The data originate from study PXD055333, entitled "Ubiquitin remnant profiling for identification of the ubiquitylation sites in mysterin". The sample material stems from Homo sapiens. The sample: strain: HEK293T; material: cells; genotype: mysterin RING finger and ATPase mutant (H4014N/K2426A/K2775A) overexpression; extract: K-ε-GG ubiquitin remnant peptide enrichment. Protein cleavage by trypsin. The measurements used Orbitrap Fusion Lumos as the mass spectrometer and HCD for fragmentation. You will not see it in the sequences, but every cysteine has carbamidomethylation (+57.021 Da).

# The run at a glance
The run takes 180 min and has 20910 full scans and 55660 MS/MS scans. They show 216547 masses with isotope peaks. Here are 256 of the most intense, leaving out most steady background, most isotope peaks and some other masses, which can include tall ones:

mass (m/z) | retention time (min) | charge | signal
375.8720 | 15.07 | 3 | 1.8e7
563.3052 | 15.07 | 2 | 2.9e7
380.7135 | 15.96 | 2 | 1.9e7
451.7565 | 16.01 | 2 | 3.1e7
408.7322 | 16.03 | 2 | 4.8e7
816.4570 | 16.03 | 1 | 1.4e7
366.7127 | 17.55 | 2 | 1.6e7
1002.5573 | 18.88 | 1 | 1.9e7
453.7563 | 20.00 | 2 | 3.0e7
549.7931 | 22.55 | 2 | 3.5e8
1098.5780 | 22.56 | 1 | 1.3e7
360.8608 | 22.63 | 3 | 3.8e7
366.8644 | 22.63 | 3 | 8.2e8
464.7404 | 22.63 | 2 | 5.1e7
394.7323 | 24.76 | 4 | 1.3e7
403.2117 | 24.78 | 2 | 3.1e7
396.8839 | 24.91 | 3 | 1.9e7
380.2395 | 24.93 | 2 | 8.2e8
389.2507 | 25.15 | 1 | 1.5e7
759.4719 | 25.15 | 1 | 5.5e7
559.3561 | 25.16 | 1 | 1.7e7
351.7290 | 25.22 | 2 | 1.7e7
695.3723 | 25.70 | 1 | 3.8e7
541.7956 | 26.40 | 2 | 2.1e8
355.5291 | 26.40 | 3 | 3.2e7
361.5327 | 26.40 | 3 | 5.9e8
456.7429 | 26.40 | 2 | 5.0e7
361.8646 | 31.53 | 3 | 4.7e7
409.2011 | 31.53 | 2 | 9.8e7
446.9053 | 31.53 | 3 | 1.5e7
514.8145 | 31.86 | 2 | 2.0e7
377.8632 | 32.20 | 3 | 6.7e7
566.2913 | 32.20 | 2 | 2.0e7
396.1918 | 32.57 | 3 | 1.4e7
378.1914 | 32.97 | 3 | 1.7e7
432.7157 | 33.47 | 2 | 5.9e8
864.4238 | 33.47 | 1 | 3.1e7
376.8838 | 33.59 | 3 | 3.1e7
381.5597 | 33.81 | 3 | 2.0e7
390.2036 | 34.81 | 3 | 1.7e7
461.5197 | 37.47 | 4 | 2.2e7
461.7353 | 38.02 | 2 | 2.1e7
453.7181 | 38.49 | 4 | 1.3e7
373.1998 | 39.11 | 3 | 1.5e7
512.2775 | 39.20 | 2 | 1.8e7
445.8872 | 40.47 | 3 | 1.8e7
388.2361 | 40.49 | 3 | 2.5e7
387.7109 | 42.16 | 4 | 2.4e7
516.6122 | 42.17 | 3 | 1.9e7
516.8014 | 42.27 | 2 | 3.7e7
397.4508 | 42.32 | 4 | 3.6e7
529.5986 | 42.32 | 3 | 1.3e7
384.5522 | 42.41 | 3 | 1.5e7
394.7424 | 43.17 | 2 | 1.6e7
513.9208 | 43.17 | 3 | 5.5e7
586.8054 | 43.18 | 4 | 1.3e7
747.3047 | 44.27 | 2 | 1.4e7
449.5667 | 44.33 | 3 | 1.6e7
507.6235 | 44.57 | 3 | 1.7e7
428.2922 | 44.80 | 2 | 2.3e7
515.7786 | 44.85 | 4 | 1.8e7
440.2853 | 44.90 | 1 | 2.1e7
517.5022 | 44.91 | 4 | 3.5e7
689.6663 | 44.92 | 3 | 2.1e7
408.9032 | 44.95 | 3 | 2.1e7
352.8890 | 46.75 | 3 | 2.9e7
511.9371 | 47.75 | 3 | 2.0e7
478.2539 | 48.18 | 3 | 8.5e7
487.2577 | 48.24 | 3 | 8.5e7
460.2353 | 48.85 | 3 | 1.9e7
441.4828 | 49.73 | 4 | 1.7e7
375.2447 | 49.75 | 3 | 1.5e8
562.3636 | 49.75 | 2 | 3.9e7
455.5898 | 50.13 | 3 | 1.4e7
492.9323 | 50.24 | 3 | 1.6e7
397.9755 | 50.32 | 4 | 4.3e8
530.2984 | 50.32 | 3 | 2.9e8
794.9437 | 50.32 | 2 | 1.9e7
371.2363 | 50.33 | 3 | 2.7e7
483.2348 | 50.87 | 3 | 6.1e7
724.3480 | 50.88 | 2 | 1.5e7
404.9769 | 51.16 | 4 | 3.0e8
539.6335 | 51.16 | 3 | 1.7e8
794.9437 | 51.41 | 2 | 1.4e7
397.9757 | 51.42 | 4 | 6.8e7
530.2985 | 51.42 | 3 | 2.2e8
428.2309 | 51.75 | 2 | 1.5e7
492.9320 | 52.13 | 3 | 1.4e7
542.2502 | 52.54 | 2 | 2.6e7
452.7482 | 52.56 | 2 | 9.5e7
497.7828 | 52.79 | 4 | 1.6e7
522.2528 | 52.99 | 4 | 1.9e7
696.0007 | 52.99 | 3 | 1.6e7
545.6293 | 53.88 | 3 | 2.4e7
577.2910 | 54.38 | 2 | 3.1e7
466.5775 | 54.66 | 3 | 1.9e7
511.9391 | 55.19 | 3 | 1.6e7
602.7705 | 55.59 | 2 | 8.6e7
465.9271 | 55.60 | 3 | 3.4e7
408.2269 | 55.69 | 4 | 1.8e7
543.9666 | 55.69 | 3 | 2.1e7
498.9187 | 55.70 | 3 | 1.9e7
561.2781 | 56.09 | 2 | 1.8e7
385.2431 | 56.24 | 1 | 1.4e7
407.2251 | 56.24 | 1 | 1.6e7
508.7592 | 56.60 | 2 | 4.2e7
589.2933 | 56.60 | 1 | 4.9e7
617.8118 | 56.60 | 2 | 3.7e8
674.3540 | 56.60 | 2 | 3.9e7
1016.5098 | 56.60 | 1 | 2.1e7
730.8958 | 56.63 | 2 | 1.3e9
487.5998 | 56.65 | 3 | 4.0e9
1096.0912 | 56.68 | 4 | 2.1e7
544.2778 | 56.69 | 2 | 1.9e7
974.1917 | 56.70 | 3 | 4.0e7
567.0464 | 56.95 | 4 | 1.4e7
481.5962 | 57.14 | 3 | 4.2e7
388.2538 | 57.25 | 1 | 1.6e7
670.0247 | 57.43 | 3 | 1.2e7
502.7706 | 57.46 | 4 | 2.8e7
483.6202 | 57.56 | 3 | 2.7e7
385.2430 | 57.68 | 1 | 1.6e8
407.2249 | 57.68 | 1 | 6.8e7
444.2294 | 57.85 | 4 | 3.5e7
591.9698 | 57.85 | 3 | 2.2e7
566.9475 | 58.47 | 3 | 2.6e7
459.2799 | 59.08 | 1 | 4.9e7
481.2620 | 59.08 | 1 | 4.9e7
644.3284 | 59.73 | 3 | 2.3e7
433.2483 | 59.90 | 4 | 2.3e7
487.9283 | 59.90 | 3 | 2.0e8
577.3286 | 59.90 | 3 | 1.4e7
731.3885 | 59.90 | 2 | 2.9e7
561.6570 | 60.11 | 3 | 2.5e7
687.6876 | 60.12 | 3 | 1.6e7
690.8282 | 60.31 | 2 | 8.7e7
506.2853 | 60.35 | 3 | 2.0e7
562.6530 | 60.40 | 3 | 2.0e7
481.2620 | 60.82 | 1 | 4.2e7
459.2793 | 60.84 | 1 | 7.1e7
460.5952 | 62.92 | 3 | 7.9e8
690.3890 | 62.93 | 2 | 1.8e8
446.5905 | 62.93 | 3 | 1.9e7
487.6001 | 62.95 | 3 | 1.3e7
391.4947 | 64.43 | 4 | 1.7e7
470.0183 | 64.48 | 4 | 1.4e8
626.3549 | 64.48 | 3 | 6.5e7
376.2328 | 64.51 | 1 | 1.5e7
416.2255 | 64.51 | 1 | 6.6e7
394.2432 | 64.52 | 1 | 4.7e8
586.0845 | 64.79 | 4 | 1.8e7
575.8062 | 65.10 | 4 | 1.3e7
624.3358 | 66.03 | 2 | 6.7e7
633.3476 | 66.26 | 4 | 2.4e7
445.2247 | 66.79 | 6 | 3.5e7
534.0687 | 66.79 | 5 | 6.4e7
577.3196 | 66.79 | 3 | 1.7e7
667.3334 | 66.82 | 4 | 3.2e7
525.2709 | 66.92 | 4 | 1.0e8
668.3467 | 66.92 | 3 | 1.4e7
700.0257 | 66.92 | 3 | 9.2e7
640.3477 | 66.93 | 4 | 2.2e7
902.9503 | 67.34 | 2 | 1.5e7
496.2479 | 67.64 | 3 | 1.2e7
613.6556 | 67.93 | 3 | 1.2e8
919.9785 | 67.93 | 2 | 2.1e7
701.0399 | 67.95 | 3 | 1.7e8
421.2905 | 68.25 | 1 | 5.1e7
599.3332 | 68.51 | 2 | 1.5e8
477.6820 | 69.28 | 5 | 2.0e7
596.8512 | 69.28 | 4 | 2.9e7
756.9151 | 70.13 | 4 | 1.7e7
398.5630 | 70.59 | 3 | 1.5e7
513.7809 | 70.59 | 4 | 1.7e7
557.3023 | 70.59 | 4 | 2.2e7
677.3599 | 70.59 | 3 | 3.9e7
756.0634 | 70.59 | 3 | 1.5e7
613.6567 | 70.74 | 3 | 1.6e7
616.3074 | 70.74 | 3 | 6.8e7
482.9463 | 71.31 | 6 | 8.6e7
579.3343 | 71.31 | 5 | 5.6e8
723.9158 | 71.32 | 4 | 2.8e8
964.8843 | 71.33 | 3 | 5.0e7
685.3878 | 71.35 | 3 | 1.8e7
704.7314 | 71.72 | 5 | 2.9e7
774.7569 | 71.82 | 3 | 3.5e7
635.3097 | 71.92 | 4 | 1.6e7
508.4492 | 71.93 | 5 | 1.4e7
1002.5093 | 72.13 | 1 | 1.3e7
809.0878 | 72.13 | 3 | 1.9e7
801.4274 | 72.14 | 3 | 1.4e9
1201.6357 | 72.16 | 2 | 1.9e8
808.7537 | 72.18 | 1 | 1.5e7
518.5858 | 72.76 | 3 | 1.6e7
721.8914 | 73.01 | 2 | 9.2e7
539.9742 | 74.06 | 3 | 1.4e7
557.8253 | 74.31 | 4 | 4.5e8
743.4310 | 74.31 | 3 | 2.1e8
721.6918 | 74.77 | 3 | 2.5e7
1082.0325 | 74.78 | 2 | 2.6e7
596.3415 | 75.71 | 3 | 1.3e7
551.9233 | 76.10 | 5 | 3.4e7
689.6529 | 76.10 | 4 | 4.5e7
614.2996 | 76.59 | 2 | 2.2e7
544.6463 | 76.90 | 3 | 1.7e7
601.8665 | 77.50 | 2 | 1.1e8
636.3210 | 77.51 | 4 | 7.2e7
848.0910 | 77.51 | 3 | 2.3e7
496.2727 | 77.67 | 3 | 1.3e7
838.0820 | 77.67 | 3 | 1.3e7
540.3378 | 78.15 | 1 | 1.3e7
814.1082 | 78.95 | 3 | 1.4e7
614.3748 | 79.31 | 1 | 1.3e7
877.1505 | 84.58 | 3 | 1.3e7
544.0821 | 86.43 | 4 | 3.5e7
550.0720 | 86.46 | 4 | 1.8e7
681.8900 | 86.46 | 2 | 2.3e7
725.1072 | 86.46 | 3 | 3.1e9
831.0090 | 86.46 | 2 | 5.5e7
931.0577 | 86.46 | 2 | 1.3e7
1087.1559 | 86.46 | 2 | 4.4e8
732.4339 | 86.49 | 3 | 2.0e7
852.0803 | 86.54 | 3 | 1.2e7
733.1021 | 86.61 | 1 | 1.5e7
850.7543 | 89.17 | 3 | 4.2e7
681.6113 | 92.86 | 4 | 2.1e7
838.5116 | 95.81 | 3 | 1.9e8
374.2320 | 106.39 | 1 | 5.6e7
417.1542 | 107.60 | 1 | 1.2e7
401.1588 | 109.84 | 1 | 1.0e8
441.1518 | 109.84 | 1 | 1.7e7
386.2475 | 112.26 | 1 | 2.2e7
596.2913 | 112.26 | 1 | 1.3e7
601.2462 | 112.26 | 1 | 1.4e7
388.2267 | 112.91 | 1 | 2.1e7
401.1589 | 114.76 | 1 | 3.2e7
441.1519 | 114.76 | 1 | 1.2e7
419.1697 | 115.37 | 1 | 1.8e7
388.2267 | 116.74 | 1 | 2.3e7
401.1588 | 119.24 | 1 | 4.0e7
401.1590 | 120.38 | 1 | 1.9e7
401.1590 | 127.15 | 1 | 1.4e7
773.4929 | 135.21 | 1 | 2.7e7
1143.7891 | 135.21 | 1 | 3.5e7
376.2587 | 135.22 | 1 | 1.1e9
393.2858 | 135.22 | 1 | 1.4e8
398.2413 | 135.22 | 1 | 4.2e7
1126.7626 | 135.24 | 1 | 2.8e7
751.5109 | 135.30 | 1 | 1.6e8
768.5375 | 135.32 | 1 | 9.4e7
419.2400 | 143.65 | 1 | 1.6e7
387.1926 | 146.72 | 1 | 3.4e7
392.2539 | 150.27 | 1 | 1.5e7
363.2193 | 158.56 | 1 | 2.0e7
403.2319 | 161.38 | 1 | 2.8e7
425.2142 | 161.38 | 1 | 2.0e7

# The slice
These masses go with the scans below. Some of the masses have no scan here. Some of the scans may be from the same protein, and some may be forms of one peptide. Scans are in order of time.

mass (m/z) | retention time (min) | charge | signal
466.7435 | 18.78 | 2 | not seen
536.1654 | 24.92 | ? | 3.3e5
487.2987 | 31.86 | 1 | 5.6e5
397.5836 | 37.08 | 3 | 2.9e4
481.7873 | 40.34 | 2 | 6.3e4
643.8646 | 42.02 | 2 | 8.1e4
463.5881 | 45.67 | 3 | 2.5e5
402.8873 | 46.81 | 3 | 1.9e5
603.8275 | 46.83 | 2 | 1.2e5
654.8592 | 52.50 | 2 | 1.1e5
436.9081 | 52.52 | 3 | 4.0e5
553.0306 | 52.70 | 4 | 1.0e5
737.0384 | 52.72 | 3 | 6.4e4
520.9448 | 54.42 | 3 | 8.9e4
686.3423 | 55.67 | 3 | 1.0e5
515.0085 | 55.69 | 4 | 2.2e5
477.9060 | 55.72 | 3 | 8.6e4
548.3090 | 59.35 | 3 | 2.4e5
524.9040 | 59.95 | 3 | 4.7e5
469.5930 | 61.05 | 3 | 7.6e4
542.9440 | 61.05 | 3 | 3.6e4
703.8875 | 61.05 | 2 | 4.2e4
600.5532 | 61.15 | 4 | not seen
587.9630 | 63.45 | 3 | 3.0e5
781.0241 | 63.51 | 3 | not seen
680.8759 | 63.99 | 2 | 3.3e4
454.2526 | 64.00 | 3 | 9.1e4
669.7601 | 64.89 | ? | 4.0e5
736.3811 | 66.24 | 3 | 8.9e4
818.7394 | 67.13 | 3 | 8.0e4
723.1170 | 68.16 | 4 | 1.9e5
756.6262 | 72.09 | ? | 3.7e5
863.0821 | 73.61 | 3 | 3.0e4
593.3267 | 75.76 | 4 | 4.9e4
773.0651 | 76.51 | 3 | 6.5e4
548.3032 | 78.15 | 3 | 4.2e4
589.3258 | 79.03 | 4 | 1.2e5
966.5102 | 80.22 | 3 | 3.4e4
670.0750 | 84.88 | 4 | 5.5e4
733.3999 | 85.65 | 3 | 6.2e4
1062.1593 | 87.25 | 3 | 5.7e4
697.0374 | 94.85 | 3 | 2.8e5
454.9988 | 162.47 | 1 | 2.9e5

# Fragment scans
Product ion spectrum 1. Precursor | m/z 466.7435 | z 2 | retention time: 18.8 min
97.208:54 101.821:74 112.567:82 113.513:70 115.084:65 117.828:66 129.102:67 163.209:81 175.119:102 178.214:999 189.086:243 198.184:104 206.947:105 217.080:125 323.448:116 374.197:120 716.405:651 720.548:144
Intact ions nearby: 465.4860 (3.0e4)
Possible sequences: no reliable match

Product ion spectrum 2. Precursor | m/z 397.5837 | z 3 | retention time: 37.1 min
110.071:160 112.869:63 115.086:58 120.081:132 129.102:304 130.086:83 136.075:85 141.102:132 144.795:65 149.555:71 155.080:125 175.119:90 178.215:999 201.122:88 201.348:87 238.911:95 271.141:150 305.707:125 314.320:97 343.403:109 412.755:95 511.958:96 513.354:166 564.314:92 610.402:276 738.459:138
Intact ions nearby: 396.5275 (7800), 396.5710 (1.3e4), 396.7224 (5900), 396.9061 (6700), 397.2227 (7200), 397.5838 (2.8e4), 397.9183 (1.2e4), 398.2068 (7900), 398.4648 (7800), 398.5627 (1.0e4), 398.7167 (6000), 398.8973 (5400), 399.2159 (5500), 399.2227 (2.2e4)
Possible sequences:
* LK[GG]PGAPLRPK (very likely)
Source protein: Filamin-A (FLNA, P21333)
Explained peaks: [(129.102, "y1-H2O"), (610.402, "y5"), (513.354, "y4"), (738.459, "y7"), (305.707, "y5 2+"), (564.314, "b5-NH3"), (130.086, "y1-NH3")]

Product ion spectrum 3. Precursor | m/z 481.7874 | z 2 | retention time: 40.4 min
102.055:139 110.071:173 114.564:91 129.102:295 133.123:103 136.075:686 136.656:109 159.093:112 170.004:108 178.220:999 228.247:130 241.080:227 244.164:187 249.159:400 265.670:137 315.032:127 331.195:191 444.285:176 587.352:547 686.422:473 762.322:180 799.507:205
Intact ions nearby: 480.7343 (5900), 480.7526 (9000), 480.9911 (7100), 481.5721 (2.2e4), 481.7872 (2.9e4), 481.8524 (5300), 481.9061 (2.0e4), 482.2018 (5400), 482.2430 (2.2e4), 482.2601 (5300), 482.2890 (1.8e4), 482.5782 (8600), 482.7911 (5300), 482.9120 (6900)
Possible sequences:
* YLK[GG]LSPK (near certain)
Source protein: Chloride intracellular channel protein 4 (CLIC4, Q9Y696)
Explained peaks: [(136.075, "Imm-Y"), (686.422, "y5"), (249.159, "a2"), (129.102, "y1-H2O"), (799.507, "y6"), (331.195, "y3"), (244.164, "y2"), (444.285, "y4")]

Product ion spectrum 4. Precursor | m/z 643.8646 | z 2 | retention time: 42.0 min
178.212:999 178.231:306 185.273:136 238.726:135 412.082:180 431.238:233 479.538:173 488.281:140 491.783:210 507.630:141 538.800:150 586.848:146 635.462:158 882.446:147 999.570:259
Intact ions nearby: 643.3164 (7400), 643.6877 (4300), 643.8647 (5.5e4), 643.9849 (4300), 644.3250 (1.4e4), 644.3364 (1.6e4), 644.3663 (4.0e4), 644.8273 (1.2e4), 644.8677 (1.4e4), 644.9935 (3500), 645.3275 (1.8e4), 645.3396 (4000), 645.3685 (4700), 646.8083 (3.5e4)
Possible sequences:
* SSIQK[GG]VVFHK (toss-up)
Source protein: Ras-related GTP-binding protein C (RRAGC, Q9HB90) (or a close relative), if the peptide is right
Explained peaks: [(999.570, "y7"), (431.238, "y3"), (491.783, "y7-NH3 2+")]

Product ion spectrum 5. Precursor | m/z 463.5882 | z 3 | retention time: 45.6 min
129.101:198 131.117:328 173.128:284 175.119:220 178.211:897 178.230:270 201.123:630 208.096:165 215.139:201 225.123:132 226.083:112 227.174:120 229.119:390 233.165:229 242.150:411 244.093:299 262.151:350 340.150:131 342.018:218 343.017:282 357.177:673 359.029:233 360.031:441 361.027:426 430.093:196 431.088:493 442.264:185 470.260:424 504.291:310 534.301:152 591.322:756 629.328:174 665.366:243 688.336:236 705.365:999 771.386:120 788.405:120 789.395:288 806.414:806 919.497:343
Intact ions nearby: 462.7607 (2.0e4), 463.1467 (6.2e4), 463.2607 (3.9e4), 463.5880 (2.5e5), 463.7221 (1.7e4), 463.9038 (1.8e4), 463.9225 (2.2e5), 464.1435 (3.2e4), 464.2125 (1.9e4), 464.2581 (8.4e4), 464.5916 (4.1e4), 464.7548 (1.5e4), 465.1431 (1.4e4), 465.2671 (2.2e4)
Possible sequences:
* LQDILTNSK[GG]SR (near certain)
Source protein: GRIP1-associated protein 1 (GRIPAP1, Q4V328)
Explained peaks: [(705.365, "y5"), (806.414, "y6"), (591.322, "y4"), (357.177, "b3"), (201.123, "internal-DI-CO"), (470.260, "b4"), (242.150, "b2"), (229.119, "internal-DI"), (262.151, "y2"), (919.497, "y7"), (504.291, "y3"), (244.093, "internal-QD"), (789.395, "y6-NH3"), (688.336, "y5-NH3"), (175.119, "y1"), (215.139, "internal-LT"), (442.264, "a4"), (629.328, "y10-H2O 2+"), (225.123, "b2-NH3"), (340.150, "b3-NH3"), (227.174, "internal-IL"), (788.405, "y6-H2O")]

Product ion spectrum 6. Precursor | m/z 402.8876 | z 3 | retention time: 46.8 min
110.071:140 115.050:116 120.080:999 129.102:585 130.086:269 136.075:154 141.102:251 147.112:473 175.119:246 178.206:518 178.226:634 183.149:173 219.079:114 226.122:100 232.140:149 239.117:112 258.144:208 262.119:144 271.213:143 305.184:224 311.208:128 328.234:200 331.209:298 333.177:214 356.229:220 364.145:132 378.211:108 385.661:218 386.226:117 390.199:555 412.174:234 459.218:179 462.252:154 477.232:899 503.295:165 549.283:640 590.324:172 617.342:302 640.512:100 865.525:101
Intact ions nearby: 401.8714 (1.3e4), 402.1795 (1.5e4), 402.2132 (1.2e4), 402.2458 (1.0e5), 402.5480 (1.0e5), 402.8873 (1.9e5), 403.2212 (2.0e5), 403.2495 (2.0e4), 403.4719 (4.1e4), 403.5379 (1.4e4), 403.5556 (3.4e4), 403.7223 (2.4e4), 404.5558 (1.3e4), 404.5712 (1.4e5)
Possible sequences:
* K[GG]IFNLSGGEK (near certain)
Source protein: Structural maintenance of chromosomes protein 4 (SMC4, Q9NTJ3)
Explained peaks: [(120.080, "Imm-F"), (477.232, "y5"), (129.102, "y1-H2O"), (390.199, "y4"), (147.112, "y1"), (617.342, "b4"), (130.086, "y1-NH3"), (356.229, "b2"), (333.177, "y3"), (258.144, "y2-H2O"), (328.234, "a2"), (459.218, "y5-H2O"), (503.295, "b3"), (262.119, "internal-FN"), (115.050, "internal-GG"), (239.117, "y5 2+")]

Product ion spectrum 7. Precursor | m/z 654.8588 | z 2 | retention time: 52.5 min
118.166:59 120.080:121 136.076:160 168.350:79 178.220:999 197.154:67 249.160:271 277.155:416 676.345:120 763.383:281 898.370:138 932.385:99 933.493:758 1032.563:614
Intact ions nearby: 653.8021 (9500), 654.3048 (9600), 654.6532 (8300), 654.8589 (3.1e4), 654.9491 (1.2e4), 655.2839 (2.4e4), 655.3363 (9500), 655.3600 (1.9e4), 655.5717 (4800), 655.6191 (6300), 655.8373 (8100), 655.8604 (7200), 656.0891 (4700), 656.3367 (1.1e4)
Possible sequences:
* IYVGLSK[GG]MQR (very likely)
Source protein: SWI/SNF-related matrix-associated actin-dependent regulator of chromatin subfamily A member 5 (SMARCA5, O60264)
Explained peaks: [(933.493, "y7"), (1032.563, "y8"), (277.155, "b2"), (763.383, "y5"), (249.160, "a2"), (136.076, "Imm-Y")]

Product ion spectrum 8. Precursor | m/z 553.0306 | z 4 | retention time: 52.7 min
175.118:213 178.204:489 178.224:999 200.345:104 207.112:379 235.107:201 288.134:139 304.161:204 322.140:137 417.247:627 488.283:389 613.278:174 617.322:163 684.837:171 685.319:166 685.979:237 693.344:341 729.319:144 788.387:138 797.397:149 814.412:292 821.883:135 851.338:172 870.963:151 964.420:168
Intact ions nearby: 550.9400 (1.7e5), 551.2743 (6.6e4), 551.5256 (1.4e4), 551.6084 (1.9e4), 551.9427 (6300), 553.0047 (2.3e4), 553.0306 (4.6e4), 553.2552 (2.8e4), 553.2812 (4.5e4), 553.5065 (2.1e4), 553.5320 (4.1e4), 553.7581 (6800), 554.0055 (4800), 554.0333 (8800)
Possible sequences:
* FSAYIK[GG]NSRPEANEALER (near certain)
Source protein: Chloride intracellular channel protein 4 (CLIC4, Q9Y696)
Explained peaks: [(417.247, "y3"), (488.283, "y4"), (207.112, "a2"), (693.344, "y12 2+"), (814.412, "y13 2+"), (175.118, "y1"), (304.161, "y2"), (235.107, "b2"), (684.837, "y12-NH3 2+"), (617.322, "y5"), (870.963, "y14 2+"), (288.134, "b3-H2O"), (788.387, "b13-NH3 2+"), (322.140, "internal-SAY")]

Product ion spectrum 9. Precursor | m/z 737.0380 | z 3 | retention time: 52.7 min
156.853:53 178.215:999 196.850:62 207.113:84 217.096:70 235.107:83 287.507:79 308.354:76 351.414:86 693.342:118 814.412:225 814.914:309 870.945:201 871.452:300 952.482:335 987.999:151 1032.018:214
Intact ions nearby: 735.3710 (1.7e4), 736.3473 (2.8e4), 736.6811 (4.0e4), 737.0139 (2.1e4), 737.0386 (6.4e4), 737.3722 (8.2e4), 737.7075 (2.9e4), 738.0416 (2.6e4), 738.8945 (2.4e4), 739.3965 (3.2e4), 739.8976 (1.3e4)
The same neutral mass as scan 8, at another charge and at about the same time. Recurring here: scan 8's b2, y12 2+, y13 2+ and y14 2+.
Possible sequences:
* FSAYIK[GG]NSRPEANEALER (very likely)
Source protein: Chloride intracellular channel protein 4 (CLIC4, Q9Y696)
Explained peaks: [(952.482, "y15 2+"), (814.914, "y13 2+ iso1"), (871.452, "y14 2+ iso1"), (814.412, "y13 2+"), (870.945, "y14 2+"), (987.999, "y16 2+"), (693.342, "y12 2+"), (207.113, "a2"), (235.107, "b2"), (217.096, "b2-H2O")]

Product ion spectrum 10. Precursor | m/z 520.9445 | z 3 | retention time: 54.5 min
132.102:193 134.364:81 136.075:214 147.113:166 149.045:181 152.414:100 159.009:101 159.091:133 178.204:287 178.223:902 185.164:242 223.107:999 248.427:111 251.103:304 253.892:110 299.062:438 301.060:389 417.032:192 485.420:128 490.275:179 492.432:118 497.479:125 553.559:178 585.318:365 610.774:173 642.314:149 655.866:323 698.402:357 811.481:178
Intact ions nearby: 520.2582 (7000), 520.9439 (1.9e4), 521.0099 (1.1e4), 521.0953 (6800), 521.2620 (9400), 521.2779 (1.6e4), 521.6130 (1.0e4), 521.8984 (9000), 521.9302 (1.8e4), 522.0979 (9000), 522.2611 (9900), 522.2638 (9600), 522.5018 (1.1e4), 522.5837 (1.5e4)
Possible sequences:
* SYAGEK[GG]ILGPFHK (very likely)
Source protein: Structural maintenance of chromosomes protein 4 (SMC4, Q9NTJ3)
Explained peaks: [(223.107, "a2"), (585.318, "y5"), (698.402, "y6"), (655.866, "y11 2+"), (251.103, "b2"), (136.075, "Imm-Y"), (811.481, "y7"), (147.113, "y1")]

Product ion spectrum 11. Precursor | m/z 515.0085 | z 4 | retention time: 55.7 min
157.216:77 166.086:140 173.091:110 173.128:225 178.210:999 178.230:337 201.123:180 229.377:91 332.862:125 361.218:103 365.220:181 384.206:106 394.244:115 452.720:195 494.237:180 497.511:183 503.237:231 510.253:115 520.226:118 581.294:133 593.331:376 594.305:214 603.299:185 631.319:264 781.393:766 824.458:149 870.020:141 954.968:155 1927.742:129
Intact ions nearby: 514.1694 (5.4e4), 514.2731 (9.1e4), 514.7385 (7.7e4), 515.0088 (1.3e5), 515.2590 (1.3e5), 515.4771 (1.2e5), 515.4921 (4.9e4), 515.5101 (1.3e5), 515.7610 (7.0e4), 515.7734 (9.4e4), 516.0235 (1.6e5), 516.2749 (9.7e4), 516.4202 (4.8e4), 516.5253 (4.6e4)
Possible sequences:
* LSPK[GG]HPESNTAGMDIFAK (very likely)
Source protein: Chloride intracellular channel protein 4 (CLIC4, Q9Y696)
Explained peaks: [(781.393, "y7"), (593.331, "y5"), (173.128, "a2"), (603.299, "b10 2+"), (365.220, "y3"), (201.123, "b2")]

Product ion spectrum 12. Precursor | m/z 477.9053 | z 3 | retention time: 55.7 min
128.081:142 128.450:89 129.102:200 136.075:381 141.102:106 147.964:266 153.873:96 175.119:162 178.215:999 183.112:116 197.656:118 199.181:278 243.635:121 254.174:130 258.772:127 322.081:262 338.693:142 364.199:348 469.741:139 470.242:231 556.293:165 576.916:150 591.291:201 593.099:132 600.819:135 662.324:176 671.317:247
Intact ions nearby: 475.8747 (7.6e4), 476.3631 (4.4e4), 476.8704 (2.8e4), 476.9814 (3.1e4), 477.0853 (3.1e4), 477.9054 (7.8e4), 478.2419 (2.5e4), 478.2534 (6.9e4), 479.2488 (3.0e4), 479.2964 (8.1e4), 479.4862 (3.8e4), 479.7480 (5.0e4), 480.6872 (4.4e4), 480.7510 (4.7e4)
Possible sequences:
* K[GG]ANYAVDAYFR (near certain)
Source protein: SWI/SNF-related matrix-associated actin-dependent regulator of chromatin subfamily A member 5 (SMARCA5, O60264) (or a close relative)
Explained peaks: [(136.075, "Imm-Y"), (671.317, "y5"), (591.291, "b4"), (662.324, "b5"), (556.293, "y4"), (175.119, "y1")]

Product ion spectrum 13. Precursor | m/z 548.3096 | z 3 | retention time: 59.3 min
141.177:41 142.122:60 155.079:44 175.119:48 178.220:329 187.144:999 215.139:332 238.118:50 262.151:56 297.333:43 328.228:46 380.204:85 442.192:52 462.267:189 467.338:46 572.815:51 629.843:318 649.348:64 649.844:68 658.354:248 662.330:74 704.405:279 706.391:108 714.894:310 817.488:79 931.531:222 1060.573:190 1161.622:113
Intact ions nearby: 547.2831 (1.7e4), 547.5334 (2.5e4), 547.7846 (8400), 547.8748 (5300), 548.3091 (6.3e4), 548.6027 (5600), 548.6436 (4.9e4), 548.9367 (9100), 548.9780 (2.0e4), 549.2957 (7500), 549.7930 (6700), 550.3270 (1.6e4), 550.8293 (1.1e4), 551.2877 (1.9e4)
Possible sequences:
* TILGPTENIK[GG]SISR (near certain)
Source protein: Mitochondrial-processing peptidase subunit beta (PMPCB, O75439)
Explained peaks: [(187.144, "a2"), (215.139, "b2"), (629.843, "y10 2+"), (714.894, "y12 2+"), (704.405, "y5"), (658.354, "y11 2+"), (931.531, "y7"), (1060.573, "y8"), (462.267, "y4"), (1161.622, "y9"), (817.488, "y6"), (649.844, "y11-NH3 2+"), (649.348, "y11-H2O 2+"), (262.151, "y2"), (442.192, "internal-PTEN"), (175.119, "y1")]

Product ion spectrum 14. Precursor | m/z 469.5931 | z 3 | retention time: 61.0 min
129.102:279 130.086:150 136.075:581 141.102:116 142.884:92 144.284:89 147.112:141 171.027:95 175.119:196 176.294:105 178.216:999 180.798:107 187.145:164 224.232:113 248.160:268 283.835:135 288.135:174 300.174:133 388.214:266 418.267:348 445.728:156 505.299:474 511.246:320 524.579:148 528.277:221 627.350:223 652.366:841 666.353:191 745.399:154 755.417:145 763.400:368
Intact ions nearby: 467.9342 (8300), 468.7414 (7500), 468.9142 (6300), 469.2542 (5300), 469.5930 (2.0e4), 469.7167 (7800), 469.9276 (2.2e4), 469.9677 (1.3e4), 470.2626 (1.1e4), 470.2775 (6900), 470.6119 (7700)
Possible sequences:
* GK[GG]LDVQFSGLTK (near certain)
Source protein: Filamin-A (FLNA, P21333)
Explained peaks: [(652.366, "y6"), (505.299, "y5"), (763.400, "y7-NH3"), (418.267, "y4"), (511.246, "b4-NH3"), (129.102, "y1-H2O"), (248.160, "y2"), (627.350, "b5"), (528.277, "b4"), (130.086, "y1-NH3"), (147.112, "y1")]

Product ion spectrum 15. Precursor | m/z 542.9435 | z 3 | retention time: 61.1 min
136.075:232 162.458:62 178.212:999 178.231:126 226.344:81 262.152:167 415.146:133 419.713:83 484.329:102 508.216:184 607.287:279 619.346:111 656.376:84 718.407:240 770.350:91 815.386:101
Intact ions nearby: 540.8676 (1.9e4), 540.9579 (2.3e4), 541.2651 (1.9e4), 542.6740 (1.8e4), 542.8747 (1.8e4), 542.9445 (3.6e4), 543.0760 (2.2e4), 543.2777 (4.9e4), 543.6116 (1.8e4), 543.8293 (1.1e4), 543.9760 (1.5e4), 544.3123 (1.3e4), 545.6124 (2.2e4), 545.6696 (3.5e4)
Possible sequences:
* K[GG]SAIIETYVMDSR (very likely)
Source protein: GRIP1-associated protein 1 (GRIPAP1, Q4V328)
Explained peaks: [(607.287, "y5"), (136.075, "Imm-Y"), (508.216, "y4"), (262.152, "y2"), (770.350, "y6")]

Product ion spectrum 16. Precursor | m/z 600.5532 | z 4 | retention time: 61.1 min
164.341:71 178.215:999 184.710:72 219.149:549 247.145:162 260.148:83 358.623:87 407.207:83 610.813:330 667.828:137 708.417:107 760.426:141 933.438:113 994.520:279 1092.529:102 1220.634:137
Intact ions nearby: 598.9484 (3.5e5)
Possible sequences:
* FVLK[GG]NYGENPEAYNEELKK (very likely)
Source protein: Tyrosine-protein phosphatase non-receptor type 23 (PTPN23, Q9H3S7)
Explained peaks: [(219.149, "a2"), (610.813, "y10 2+"), (994.520, "y8"), (247.145, "b2"), (760.426, "y6"), (667.828, "y11 2+"), (1220.634, "y10"), (933.438, "b15-NH3 2+")]

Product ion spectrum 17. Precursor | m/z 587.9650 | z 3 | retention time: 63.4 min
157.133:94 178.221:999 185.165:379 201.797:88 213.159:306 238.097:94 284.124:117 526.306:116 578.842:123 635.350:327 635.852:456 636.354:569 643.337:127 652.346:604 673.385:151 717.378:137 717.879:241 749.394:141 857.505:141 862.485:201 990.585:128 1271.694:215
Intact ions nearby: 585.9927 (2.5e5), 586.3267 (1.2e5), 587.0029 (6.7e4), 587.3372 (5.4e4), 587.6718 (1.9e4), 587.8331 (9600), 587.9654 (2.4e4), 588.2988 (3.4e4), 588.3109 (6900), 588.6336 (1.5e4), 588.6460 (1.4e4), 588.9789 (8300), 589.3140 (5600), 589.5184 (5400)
Possible sequences:
* ESLEPDAYALFHK[GG]K (very likely)
Source protein: E3 ubiquitin-protein ligase RNF31 (RNF31, Q96EP0)
Explained peaks: [(652.346, "y10 2+"), (673.385, "y4"), (857.505, "y6"), (643.337, "y10-H2O 2+"), (526.306, "y3")]

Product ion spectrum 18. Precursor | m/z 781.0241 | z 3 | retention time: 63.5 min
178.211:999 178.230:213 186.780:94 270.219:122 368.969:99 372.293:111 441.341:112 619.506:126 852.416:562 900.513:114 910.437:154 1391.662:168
Possible sequences:
* SSNAYDPSQMCAEK[GG]QLELR (toss-up)
Source protein: Bromodomain adjacent to zinc finger domain protein 1A (BAZ1A, Q9NRL2), if the peptide is right
Explained peaks: [(852.416, "y13 2+"), (1391.662, "y10"), (900.513, "y6")]

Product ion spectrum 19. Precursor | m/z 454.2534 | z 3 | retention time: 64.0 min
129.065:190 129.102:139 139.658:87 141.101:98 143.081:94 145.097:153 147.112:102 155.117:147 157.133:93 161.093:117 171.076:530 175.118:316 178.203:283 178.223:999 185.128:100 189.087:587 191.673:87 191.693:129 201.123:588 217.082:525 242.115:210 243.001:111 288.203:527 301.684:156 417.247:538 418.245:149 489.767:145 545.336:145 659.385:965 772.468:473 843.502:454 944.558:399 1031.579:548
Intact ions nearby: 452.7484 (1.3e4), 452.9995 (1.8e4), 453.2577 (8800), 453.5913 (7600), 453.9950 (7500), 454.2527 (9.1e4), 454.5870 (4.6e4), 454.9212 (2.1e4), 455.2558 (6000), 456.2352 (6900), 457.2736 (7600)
Possible sequences:
* TDISTALK[GG]EIR (near certain)
Source protein: Neurofilament medium polypeptide (NEFM, P07197)
Explained peaks: [(659.385, "y4"), (201.123, "internal-IS"), (189.087, "a2"), (1031.579, "y8"), (417.247, "y3"), (288.203, "y2"), (217.082, "b2"), (772.468, "y5"), (843.502, "y6"), (944.558, "y7"), (175.118, "y1"), (185.128, "internal-AL"), (157.133, "internal-AL-CO")]

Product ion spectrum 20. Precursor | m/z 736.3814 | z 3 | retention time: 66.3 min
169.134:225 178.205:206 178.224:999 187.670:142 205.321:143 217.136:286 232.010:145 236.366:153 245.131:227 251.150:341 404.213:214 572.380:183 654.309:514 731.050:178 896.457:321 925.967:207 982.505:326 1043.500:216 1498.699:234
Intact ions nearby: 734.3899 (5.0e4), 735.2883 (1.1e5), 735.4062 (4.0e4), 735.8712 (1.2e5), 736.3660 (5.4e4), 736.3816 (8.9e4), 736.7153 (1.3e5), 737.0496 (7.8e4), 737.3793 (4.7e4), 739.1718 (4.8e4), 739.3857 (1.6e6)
Possible sequences:
* LMITHIVNQNFK[GG]SYAGEK (very likely)
Source protein: Structural maintenance of chromosomes protein 4 (SMC4, Q9NTJ3)
Explained peaks: [(654.309, "y6"), (896.457, "y7"), (217.136, "a2"), (1498.699, "y12"), (245.131, "b2"), (1043.500, "y8"), (404.213, "y4")]

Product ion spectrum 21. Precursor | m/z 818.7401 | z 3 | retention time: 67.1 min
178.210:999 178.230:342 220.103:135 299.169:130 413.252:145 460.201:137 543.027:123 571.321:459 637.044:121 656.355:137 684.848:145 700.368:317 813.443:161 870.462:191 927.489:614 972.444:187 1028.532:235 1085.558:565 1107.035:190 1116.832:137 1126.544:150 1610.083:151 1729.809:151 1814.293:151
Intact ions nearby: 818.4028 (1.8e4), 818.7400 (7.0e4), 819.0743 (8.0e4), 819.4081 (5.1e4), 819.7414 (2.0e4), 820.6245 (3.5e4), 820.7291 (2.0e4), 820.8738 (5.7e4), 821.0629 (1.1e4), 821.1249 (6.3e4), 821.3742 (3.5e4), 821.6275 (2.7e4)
Possible sequences:
* GCK[GG]GLGLGTEGPQGTGGLEPDLAR (very likely)
Source protein: E3 ubiquitin-protein ligase RNF31 (RNF31, Q96EP0)
Explained peaks: [(927.489, "y9"), (1085.558, "y11"), (571.321, "y5"), (700.368, "y6"), (1028.532, "y10"), (870.462, "y8"), (813.443, "y7"), (1126.544, "b11-H2O"), (413.252, "internal-K[GG]GL"), (460.201, "b3")]

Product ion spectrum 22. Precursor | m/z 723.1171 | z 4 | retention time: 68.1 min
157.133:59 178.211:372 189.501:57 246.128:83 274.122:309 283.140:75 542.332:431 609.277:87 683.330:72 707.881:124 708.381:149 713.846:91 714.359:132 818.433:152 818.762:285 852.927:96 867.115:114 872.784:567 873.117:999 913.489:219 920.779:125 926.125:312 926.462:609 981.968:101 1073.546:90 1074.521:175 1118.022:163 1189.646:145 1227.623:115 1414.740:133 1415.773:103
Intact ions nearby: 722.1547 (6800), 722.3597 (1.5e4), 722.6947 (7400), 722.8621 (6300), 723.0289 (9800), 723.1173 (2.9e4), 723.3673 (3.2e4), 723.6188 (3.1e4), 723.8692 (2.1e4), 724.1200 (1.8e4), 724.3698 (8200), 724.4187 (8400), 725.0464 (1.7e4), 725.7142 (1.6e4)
Possible sequences:
* LCYSSDHEK[GG]LKPQYLEELPGQLK (toss-up)
* LCYSSDHEKLK[GG]PQYLEELPGQLK (toss-up)
Source protein: Glutathione S-transferase Mu 3 (GSTM3, P21266)
Explained peaks for the first candidate: [(873.117, "y21 3+ iso1"), (926.462, "y22 3+ iso1"), (872.784, "y21 3+"), (542.332, "y5"), (926.125, "y22 3+"), (274.122, "b2"), (818.762, "y20 3+ iso1"), (913.489, "y8"), (1118.022, "b17 2+"), (818.433, "y20 3+"), (708.381, "y12 2+ iso1"), (1189.646, "y10"), (1414.740, "y12"), (707.881, "y12 2+"), (246.128, "a2"), (283.140, "internal-PGQ")]

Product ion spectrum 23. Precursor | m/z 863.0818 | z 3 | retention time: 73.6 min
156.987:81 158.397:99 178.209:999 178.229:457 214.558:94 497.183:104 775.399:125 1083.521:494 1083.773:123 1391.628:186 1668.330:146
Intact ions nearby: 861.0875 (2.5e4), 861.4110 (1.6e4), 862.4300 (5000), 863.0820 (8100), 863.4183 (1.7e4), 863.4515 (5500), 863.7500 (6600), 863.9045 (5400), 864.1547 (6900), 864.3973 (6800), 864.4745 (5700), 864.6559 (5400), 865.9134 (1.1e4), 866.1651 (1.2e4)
Possible sequences:
* IIDK[GG]EGDDYEVIPNSNFYVSR (toss-up)
Source protein: Structural maintenance of chromosomes protein 4 (SMC4, Q9NTJ3), if the peptide is right
Explained peaks: [(1083.521, "y9"), (1391.628, "b11")]

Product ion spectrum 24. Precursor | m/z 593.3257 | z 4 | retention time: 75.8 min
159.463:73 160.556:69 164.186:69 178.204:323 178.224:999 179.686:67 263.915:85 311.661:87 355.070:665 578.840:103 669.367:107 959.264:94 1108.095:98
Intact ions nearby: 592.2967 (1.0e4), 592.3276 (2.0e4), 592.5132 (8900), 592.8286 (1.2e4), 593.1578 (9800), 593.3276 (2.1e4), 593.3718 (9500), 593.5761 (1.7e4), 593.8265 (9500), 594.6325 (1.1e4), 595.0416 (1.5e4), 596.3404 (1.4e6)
Possible sequences:
* RGDINLLM[Oxidation]LGDPGTAK[GG]SQLLK (toss-up)
* RGDINLLM[Oxidation]LGDPGTAKSQLLK[GG] (long shot)
Source protein: DNA replication licensing factor MCM5 (MCM5, P33992), if the peptide is right
Explained peaks for the first candidate: [(669.367, "b6"), (578.840, "y10 2+")]

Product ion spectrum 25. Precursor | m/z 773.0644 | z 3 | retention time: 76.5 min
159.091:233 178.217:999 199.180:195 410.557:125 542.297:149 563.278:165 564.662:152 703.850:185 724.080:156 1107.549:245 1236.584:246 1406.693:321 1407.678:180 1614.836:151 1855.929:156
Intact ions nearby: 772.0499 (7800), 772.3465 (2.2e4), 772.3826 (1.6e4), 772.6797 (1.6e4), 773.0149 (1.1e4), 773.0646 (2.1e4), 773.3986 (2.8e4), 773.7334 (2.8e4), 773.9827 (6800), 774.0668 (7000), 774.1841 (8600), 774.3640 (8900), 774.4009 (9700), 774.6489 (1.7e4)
Possible sequences:
* LLWEQLQGLESSK[GG]QAETSR (very likely)
Source protein: GRIP1-associated protein 1 (GRIPAP1, Q4V328)
Explained peaks: [(1406.693, "y12"), (1236.584, "y10"), (1107.549, "y9"), (159.091, "Imm-W"), (199.180, "a2"), (703.850, "y12 2+"), (563.278, "y5"), (542.297, "b4")]

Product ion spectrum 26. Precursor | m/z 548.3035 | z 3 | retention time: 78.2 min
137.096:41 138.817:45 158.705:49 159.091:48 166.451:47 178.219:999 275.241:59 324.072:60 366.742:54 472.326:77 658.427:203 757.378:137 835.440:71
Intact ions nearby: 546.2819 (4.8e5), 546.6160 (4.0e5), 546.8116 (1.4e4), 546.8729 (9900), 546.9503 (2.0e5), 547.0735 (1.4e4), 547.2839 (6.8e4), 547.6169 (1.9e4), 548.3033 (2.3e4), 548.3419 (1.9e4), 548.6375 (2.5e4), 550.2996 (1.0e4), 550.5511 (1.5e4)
Possible sequences:
* TK[GG]NALDPMSVLLAR (toss-up)
Source protein: Lysosomal Pro-X carboxypeptidase (PRCP, P42785), if the peptide is right
Explained peaks: [(658.427, "y6"), (757.378, "b6"), (472.326, "y4")]

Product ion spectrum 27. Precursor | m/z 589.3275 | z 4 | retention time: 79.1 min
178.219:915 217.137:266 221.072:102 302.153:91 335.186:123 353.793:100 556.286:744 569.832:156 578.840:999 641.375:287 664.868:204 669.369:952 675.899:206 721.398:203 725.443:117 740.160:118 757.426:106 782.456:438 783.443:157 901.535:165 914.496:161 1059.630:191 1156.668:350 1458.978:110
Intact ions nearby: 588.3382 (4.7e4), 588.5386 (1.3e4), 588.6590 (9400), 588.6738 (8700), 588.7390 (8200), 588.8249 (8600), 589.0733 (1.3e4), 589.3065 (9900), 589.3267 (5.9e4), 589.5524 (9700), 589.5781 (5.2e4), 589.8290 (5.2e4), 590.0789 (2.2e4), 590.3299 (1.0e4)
Possible sequences:
* RGDINLLMLGDPGTAK[GG]SQLLK (very likely)
* RGDINLLMLGDPGTAKSQLLK[GG] (long shot)
Source protein: DNA replication licensing factor MCM5 (MCM5, P33992)
Explained peaks for the first candidate: [(578.840, "y10 2+"), (669.369, "b6"), (556.286, "b5"), (782.456, "b7"), (1156.668, "y10"), (641.375, "a6"), (664.868, "y12 2+"), (721.398, "y13 2+"), (1059.630, "y9"), (901.535, "y7"), (569.832, "y10-H2O 2+"), (335.186, "b6 2+"), (302.153, "internal-MLG")]

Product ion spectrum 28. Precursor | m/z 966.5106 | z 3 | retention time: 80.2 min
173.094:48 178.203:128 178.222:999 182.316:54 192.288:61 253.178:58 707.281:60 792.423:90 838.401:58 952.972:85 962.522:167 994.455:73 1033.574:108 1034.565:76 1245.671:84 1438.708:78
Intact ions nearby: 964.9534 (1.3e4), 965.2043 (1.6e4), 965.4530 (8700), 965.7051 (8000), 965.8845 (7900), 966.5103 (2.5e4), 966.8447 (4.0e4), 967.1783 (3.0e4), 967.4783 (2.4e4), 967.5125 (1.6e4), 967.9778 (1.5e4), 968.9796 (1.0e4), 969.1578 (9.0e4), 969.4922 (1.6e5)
Possible sequences:
* VAIHEAMEQQTISIAK[GG]AGITTTLNSR (toss-up)
Source protein: DNA replication licensing factor MCM5 (MCM5, P33992), if the peptide is right
Explained peaks: [(962.522, "y9"), (1033.574, "y10"), (792.423, "y7"), (1438.708, "b13")]

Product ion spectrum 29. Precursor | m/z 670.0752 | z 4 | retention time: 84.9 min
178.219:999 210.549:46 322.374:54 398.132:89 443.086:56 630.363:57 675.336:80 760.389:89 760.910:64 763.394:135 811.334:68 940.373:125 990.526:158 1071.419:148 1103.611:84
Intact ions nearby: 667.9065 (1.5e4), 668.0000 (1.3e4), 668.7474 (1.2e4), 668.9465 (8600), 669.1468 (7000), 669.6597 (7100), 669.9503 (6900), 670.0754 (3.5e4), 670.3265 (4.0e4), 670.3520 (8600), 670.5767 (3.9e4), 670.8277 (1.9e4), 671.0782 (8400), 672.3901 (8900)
Possible sequences:
* EGNDLYHEMIESGVINLK[GG]DATSK (toss-up)
Source protein: ATP synthase F(1) complex subunit beta, mitochondrial (ATP5F1B, P06576), if the peptide is right
Explained peaks: [(990.526, "y8"), (1071.419, "b9-H2O"), (763.394, "y6"), (940.373, "b8-H2O"), (398.132, "b4-H2O"), (1103.611, "y9"), (811.334, "b7-H2O"), (630.363, "y11 2+")]

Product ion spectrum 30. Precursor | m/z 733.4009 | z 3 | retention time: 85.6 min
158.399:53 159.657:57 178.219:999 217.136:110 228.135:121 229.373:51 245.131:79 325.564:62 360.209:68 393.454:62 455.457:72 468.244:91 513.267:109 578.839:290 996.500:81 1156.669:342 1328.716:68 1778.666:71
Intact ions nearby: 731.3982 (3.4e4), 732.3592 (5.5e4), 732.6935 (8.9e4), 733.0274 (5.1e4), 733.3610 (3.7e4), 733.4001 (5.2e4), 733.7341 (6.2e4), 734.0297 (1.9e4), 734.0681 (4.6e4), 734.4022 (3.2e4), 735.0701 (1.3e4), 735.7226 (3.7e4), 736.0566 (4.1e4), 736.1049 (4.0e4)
Compared with scan 27, the neutral mass is about 156.10 Da lighter. Recurring here: that scan's y10 and y10 2+. Shifted by that mass: scan 27's b6 to 513.267 (b5 here).
Possible sequences:
* GDINLLMLGDPGTAK[GG]SQLLK (toss-up)
* GDINLLMLGDPGTAKSQLLK[GG] (long shot)
Source protein: DNA replication licensing factor MCM5 (MCM5, P33992), if the peptide is right
Explained peaks for the first candidate: [(1156.669, "y10"), (578.839, "y10 2+"), (513.267, "b5"), (1328.716, "y12")]

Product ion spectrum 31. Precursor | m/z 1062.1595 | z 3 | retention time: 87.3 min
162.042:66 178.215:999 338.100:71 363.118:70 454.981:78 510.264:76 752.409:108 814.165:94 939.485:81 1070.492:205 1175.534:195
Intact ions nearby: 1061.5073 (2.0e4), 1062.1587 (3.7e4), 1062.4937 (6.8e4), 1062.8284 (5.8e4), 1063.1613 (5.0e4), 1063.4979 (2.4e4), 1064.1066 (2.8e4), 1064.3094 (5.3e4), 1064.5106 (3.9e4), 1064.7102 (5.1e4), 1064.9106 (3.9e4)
Possible sequences:
* LDEYLNSPLPDEIDENSMEDIK[GG]FSTR (toss-up)
Source protein: Chloride intracellular channel protein 4 (CLIC4, Q9Y696), if the peptide is right
Explained peaks: [(1070.492, "y17 2+"), (1175.534, "y19 2+"), (752.409, "y5"), (510.264, "y4")]

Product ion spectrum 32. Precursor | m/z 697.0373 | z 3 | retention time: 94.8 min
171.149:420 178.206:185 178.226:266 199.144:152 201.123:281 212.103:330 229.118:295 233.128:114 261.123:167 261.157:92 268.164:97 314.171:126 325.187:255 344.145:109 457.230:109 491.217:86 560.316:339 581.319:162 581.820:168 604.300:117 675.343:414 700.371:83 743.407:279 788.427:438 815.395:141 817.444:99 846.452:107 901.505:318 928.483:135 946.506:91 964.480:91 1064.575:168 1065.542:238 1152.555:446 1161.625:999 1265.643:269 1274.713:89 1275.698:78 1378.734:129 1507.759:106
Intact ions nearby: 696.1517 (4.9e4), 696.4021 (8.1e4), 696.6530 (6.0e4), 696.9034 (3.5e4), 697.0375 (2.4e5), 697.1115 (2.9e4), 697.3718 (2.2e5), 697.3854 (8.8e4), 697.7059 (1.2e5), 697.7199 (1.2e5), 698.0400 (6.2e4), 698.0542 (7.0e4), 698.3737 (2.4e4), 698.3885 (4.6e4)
Possible sequences:
* LDLDFPNLPYLLDGK[GG]NK (near certain)
Source protein: Glutathione S-transferase Mu 3 (GSTM3, P21266)
Explained peaks: [(1161.625, "y9"), (788.427, "y6"), (675.343, "y5"), (560.316, "y4"), (212.103, "internal-PN"), (901.505, "y7"), (229.118, "b2"), (201.123, "a2"), (743.407, "y12 2+"), (325.187, "internal-PNL"), (1064.575, "y8"), (581.820, "y9 2+ iso1"), (261.123, "internal-PY"), (581.319, "y9 2+"), (815.395, "b7"), (928.483, "b8"), (604.300, "b5"), (233.128, "internal-PY-CO"), (344.145, "internal-DLD"), (457.230, "b4"), (261.157, "y2"), (1274.713, "y10"), (491.217, "internal-DLDF")]

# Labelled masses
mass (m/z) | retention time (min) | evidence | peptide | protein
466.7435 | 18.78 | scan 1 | unlabelled | -
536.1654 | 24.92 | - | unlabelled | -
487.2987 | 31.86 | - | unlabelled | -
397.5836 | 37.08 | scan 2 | LK[GG]PGAPLRPK | FLNA
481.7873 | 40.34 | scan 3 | YLK[GG]LSPK | CLIC4
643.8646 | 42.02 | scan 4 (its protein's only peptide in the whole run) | SSIQK[GG]VVFHK (uncertain) | RRAGC (or a close relative), if the peptide is right (rests on one peptide)
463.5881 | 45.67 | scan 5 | LQDILTNSK[GG]SR | GRIPAP1
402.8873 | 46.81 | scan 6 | K[GG]IFNLSGGEK | SMC4
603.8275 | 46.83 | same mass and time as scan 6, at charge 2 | K[GG]IFNLSGGEK | SMC4
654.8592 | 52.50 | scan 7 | IYVGLSK[GG]MQR | SMARCA5
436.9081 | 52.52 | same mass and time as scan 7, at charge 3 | IYVGLSK[GG]MQR | SMARCA5
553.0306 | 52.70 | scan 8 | FSAYIK[GG]NSRPEANEALER | CLIC4
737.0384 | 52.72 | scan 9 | FSAYIK[GG]NSRPEANEALER | CLIC4
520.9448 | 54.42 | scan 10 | SYAGEK[GG]ILGPFHK | SMC4
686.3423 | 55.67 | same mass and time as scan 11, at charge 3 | LSPK[GG]HPESNTAGMDIFAK | CLIC4
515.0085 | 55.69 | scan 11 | LSPK[GG]HPESNTAGMDIFAK | CLIC4
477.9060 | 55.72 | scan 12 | K[GG]ANYAVDAYFR | SMARCA5 (or a close relative)
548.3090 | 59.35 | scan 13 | TILGPTENIK[GG]SISR | PMPCB
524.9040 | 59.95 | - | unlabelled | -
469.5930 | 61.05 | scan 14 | GK[GG]LDVQFSGLTK | FLNA
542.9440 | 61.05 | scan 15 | K[GG]SAIIETYVMDSR | GRIPAP1
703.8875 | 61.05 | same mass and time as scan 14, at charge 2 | GK[GG]LDVQFSGLTK | FLNA
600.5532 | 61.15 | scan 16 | FVLK[GG]NYGENPEAYNEELKK | PTPN23
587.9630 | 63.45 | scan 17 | ESLEPDAYALFHK[GG]K | RNF31
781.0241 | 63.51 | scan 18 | SSNAYDPSQMCAEK[GG]QLELR (uncertain) | BAZ1A, if the peptide is right
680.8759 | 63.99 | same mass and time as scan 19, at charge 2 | TDISTALK[GG]EIR | NEFM
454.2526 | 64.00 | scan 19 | TDISTALK[GG]EIR | NEFM
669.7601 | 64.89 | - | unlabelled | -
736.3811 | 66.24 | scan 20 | LMITHIVNQNFK[GG]SYAGEK | SMC4
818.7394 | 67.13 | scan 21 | GCK[GG]GLGLGTEGPQGTGGLEPDLAR | RNF31
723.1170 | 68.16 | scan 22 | LCYSSDHEK[GG]LKPQYLEELPGQLK (site uncertain) | GSTM3
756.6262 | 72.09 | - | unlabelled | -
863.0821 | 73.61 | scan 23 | IIDK[GG]EGDDYEVIPNSNFYVSR (uncertain) | SMC4, if the peptide is right
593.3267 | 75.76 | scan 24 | RGDINLLM[Oxidation]LGDPGTAK[GG]SQLLK (only a guess) | MCM5, if the peptide is right
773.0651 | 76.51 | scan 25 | LLWEQLQGLESSK[GG]QAETSR | GRIPAP1
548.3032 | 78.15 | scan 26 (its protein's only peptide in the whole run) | TK[GG]NALDPMSVLLAR (uncertain) | PRCP, if the peptide is right (rests on one peptide)
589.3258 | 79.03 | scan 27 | RGDINLLMLGDPGTAK[GG]SQLLK (site uncertain) | MCM5
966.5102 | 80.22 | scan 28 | VAIHEAMEQQTISIAK[GG]AGITTTLNSR (uncertain) | MCM5, if the peptide is right
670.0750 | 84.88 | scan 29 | EGNDLYHEMIESGVINLK[GG]DATSK (uncertain) | ATP5F1B, if the peptide is right
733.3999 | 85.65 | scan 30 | GDINLLMLGDPGTAK[GG]SQLLK (uncertain) | MCM5, if the peptide is right
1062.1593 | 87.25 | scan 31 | LDEYLNSPLPDEIDENSMEDIK[GG]FSTR (uncertain) | CLIC4, if the peptide is right
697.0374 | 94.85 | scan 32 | LDLDFPNLPYLLDGK[GG]NK | GSTM3
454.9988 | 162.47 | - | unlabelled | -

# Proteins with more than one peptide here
- Scans 2 and 14: 2 peptides of Filamin-A (FLNA, P21333). These scans cover residues 269-278 and 905-916 of its 2647 residues.
- Scans 3, 8, 9 and 11: 3 peptides of Chloride intracellular channel protein 4 (CLIC4, Q9Y696). These scans cover residues 104-142 of its 253 residues. Scan 31 may belong here too.
- Scans 5, 15 and 25: 3 peptides of GRIP1-associated protein 1 (GRIPAP1, Q4V328). These scans cover residues 205-223, 632-642 and 746-758 of its 841 residues.
- Scans 6, 10 and 20: 3 peptides of Structural maintenance of chromosomes protein 4 (SMC4, Q9NTJ3). These scans cover residues 82-106 and 1187-1196 of its 1288 residues. Scan 23 may belong here too.
- Scans 7 and 12: 2 peptides of SWI/SNF-related matrix-associated actin-dependent regulator of chromatin subfamily A member 5 (SMARCA5, O60264). These scans cover residues 412-421 and 739-749 of its 1052 residues. 1 of the peptides could also come from a close relative.
- Scans 17 and 21: 2 peptides of E3 ubiquitin-protein ligase RNF31 (RNF31, Q96EP0). These scans cover residues 328-351 and 771-784 of its 1072 residues.
- Scans 22 and 32: 2 peptides of Glutathione S-transferase Mu 3 (GSTM3, P21266). These scans cover residues 57-73 and 118-140 of its 225 residues.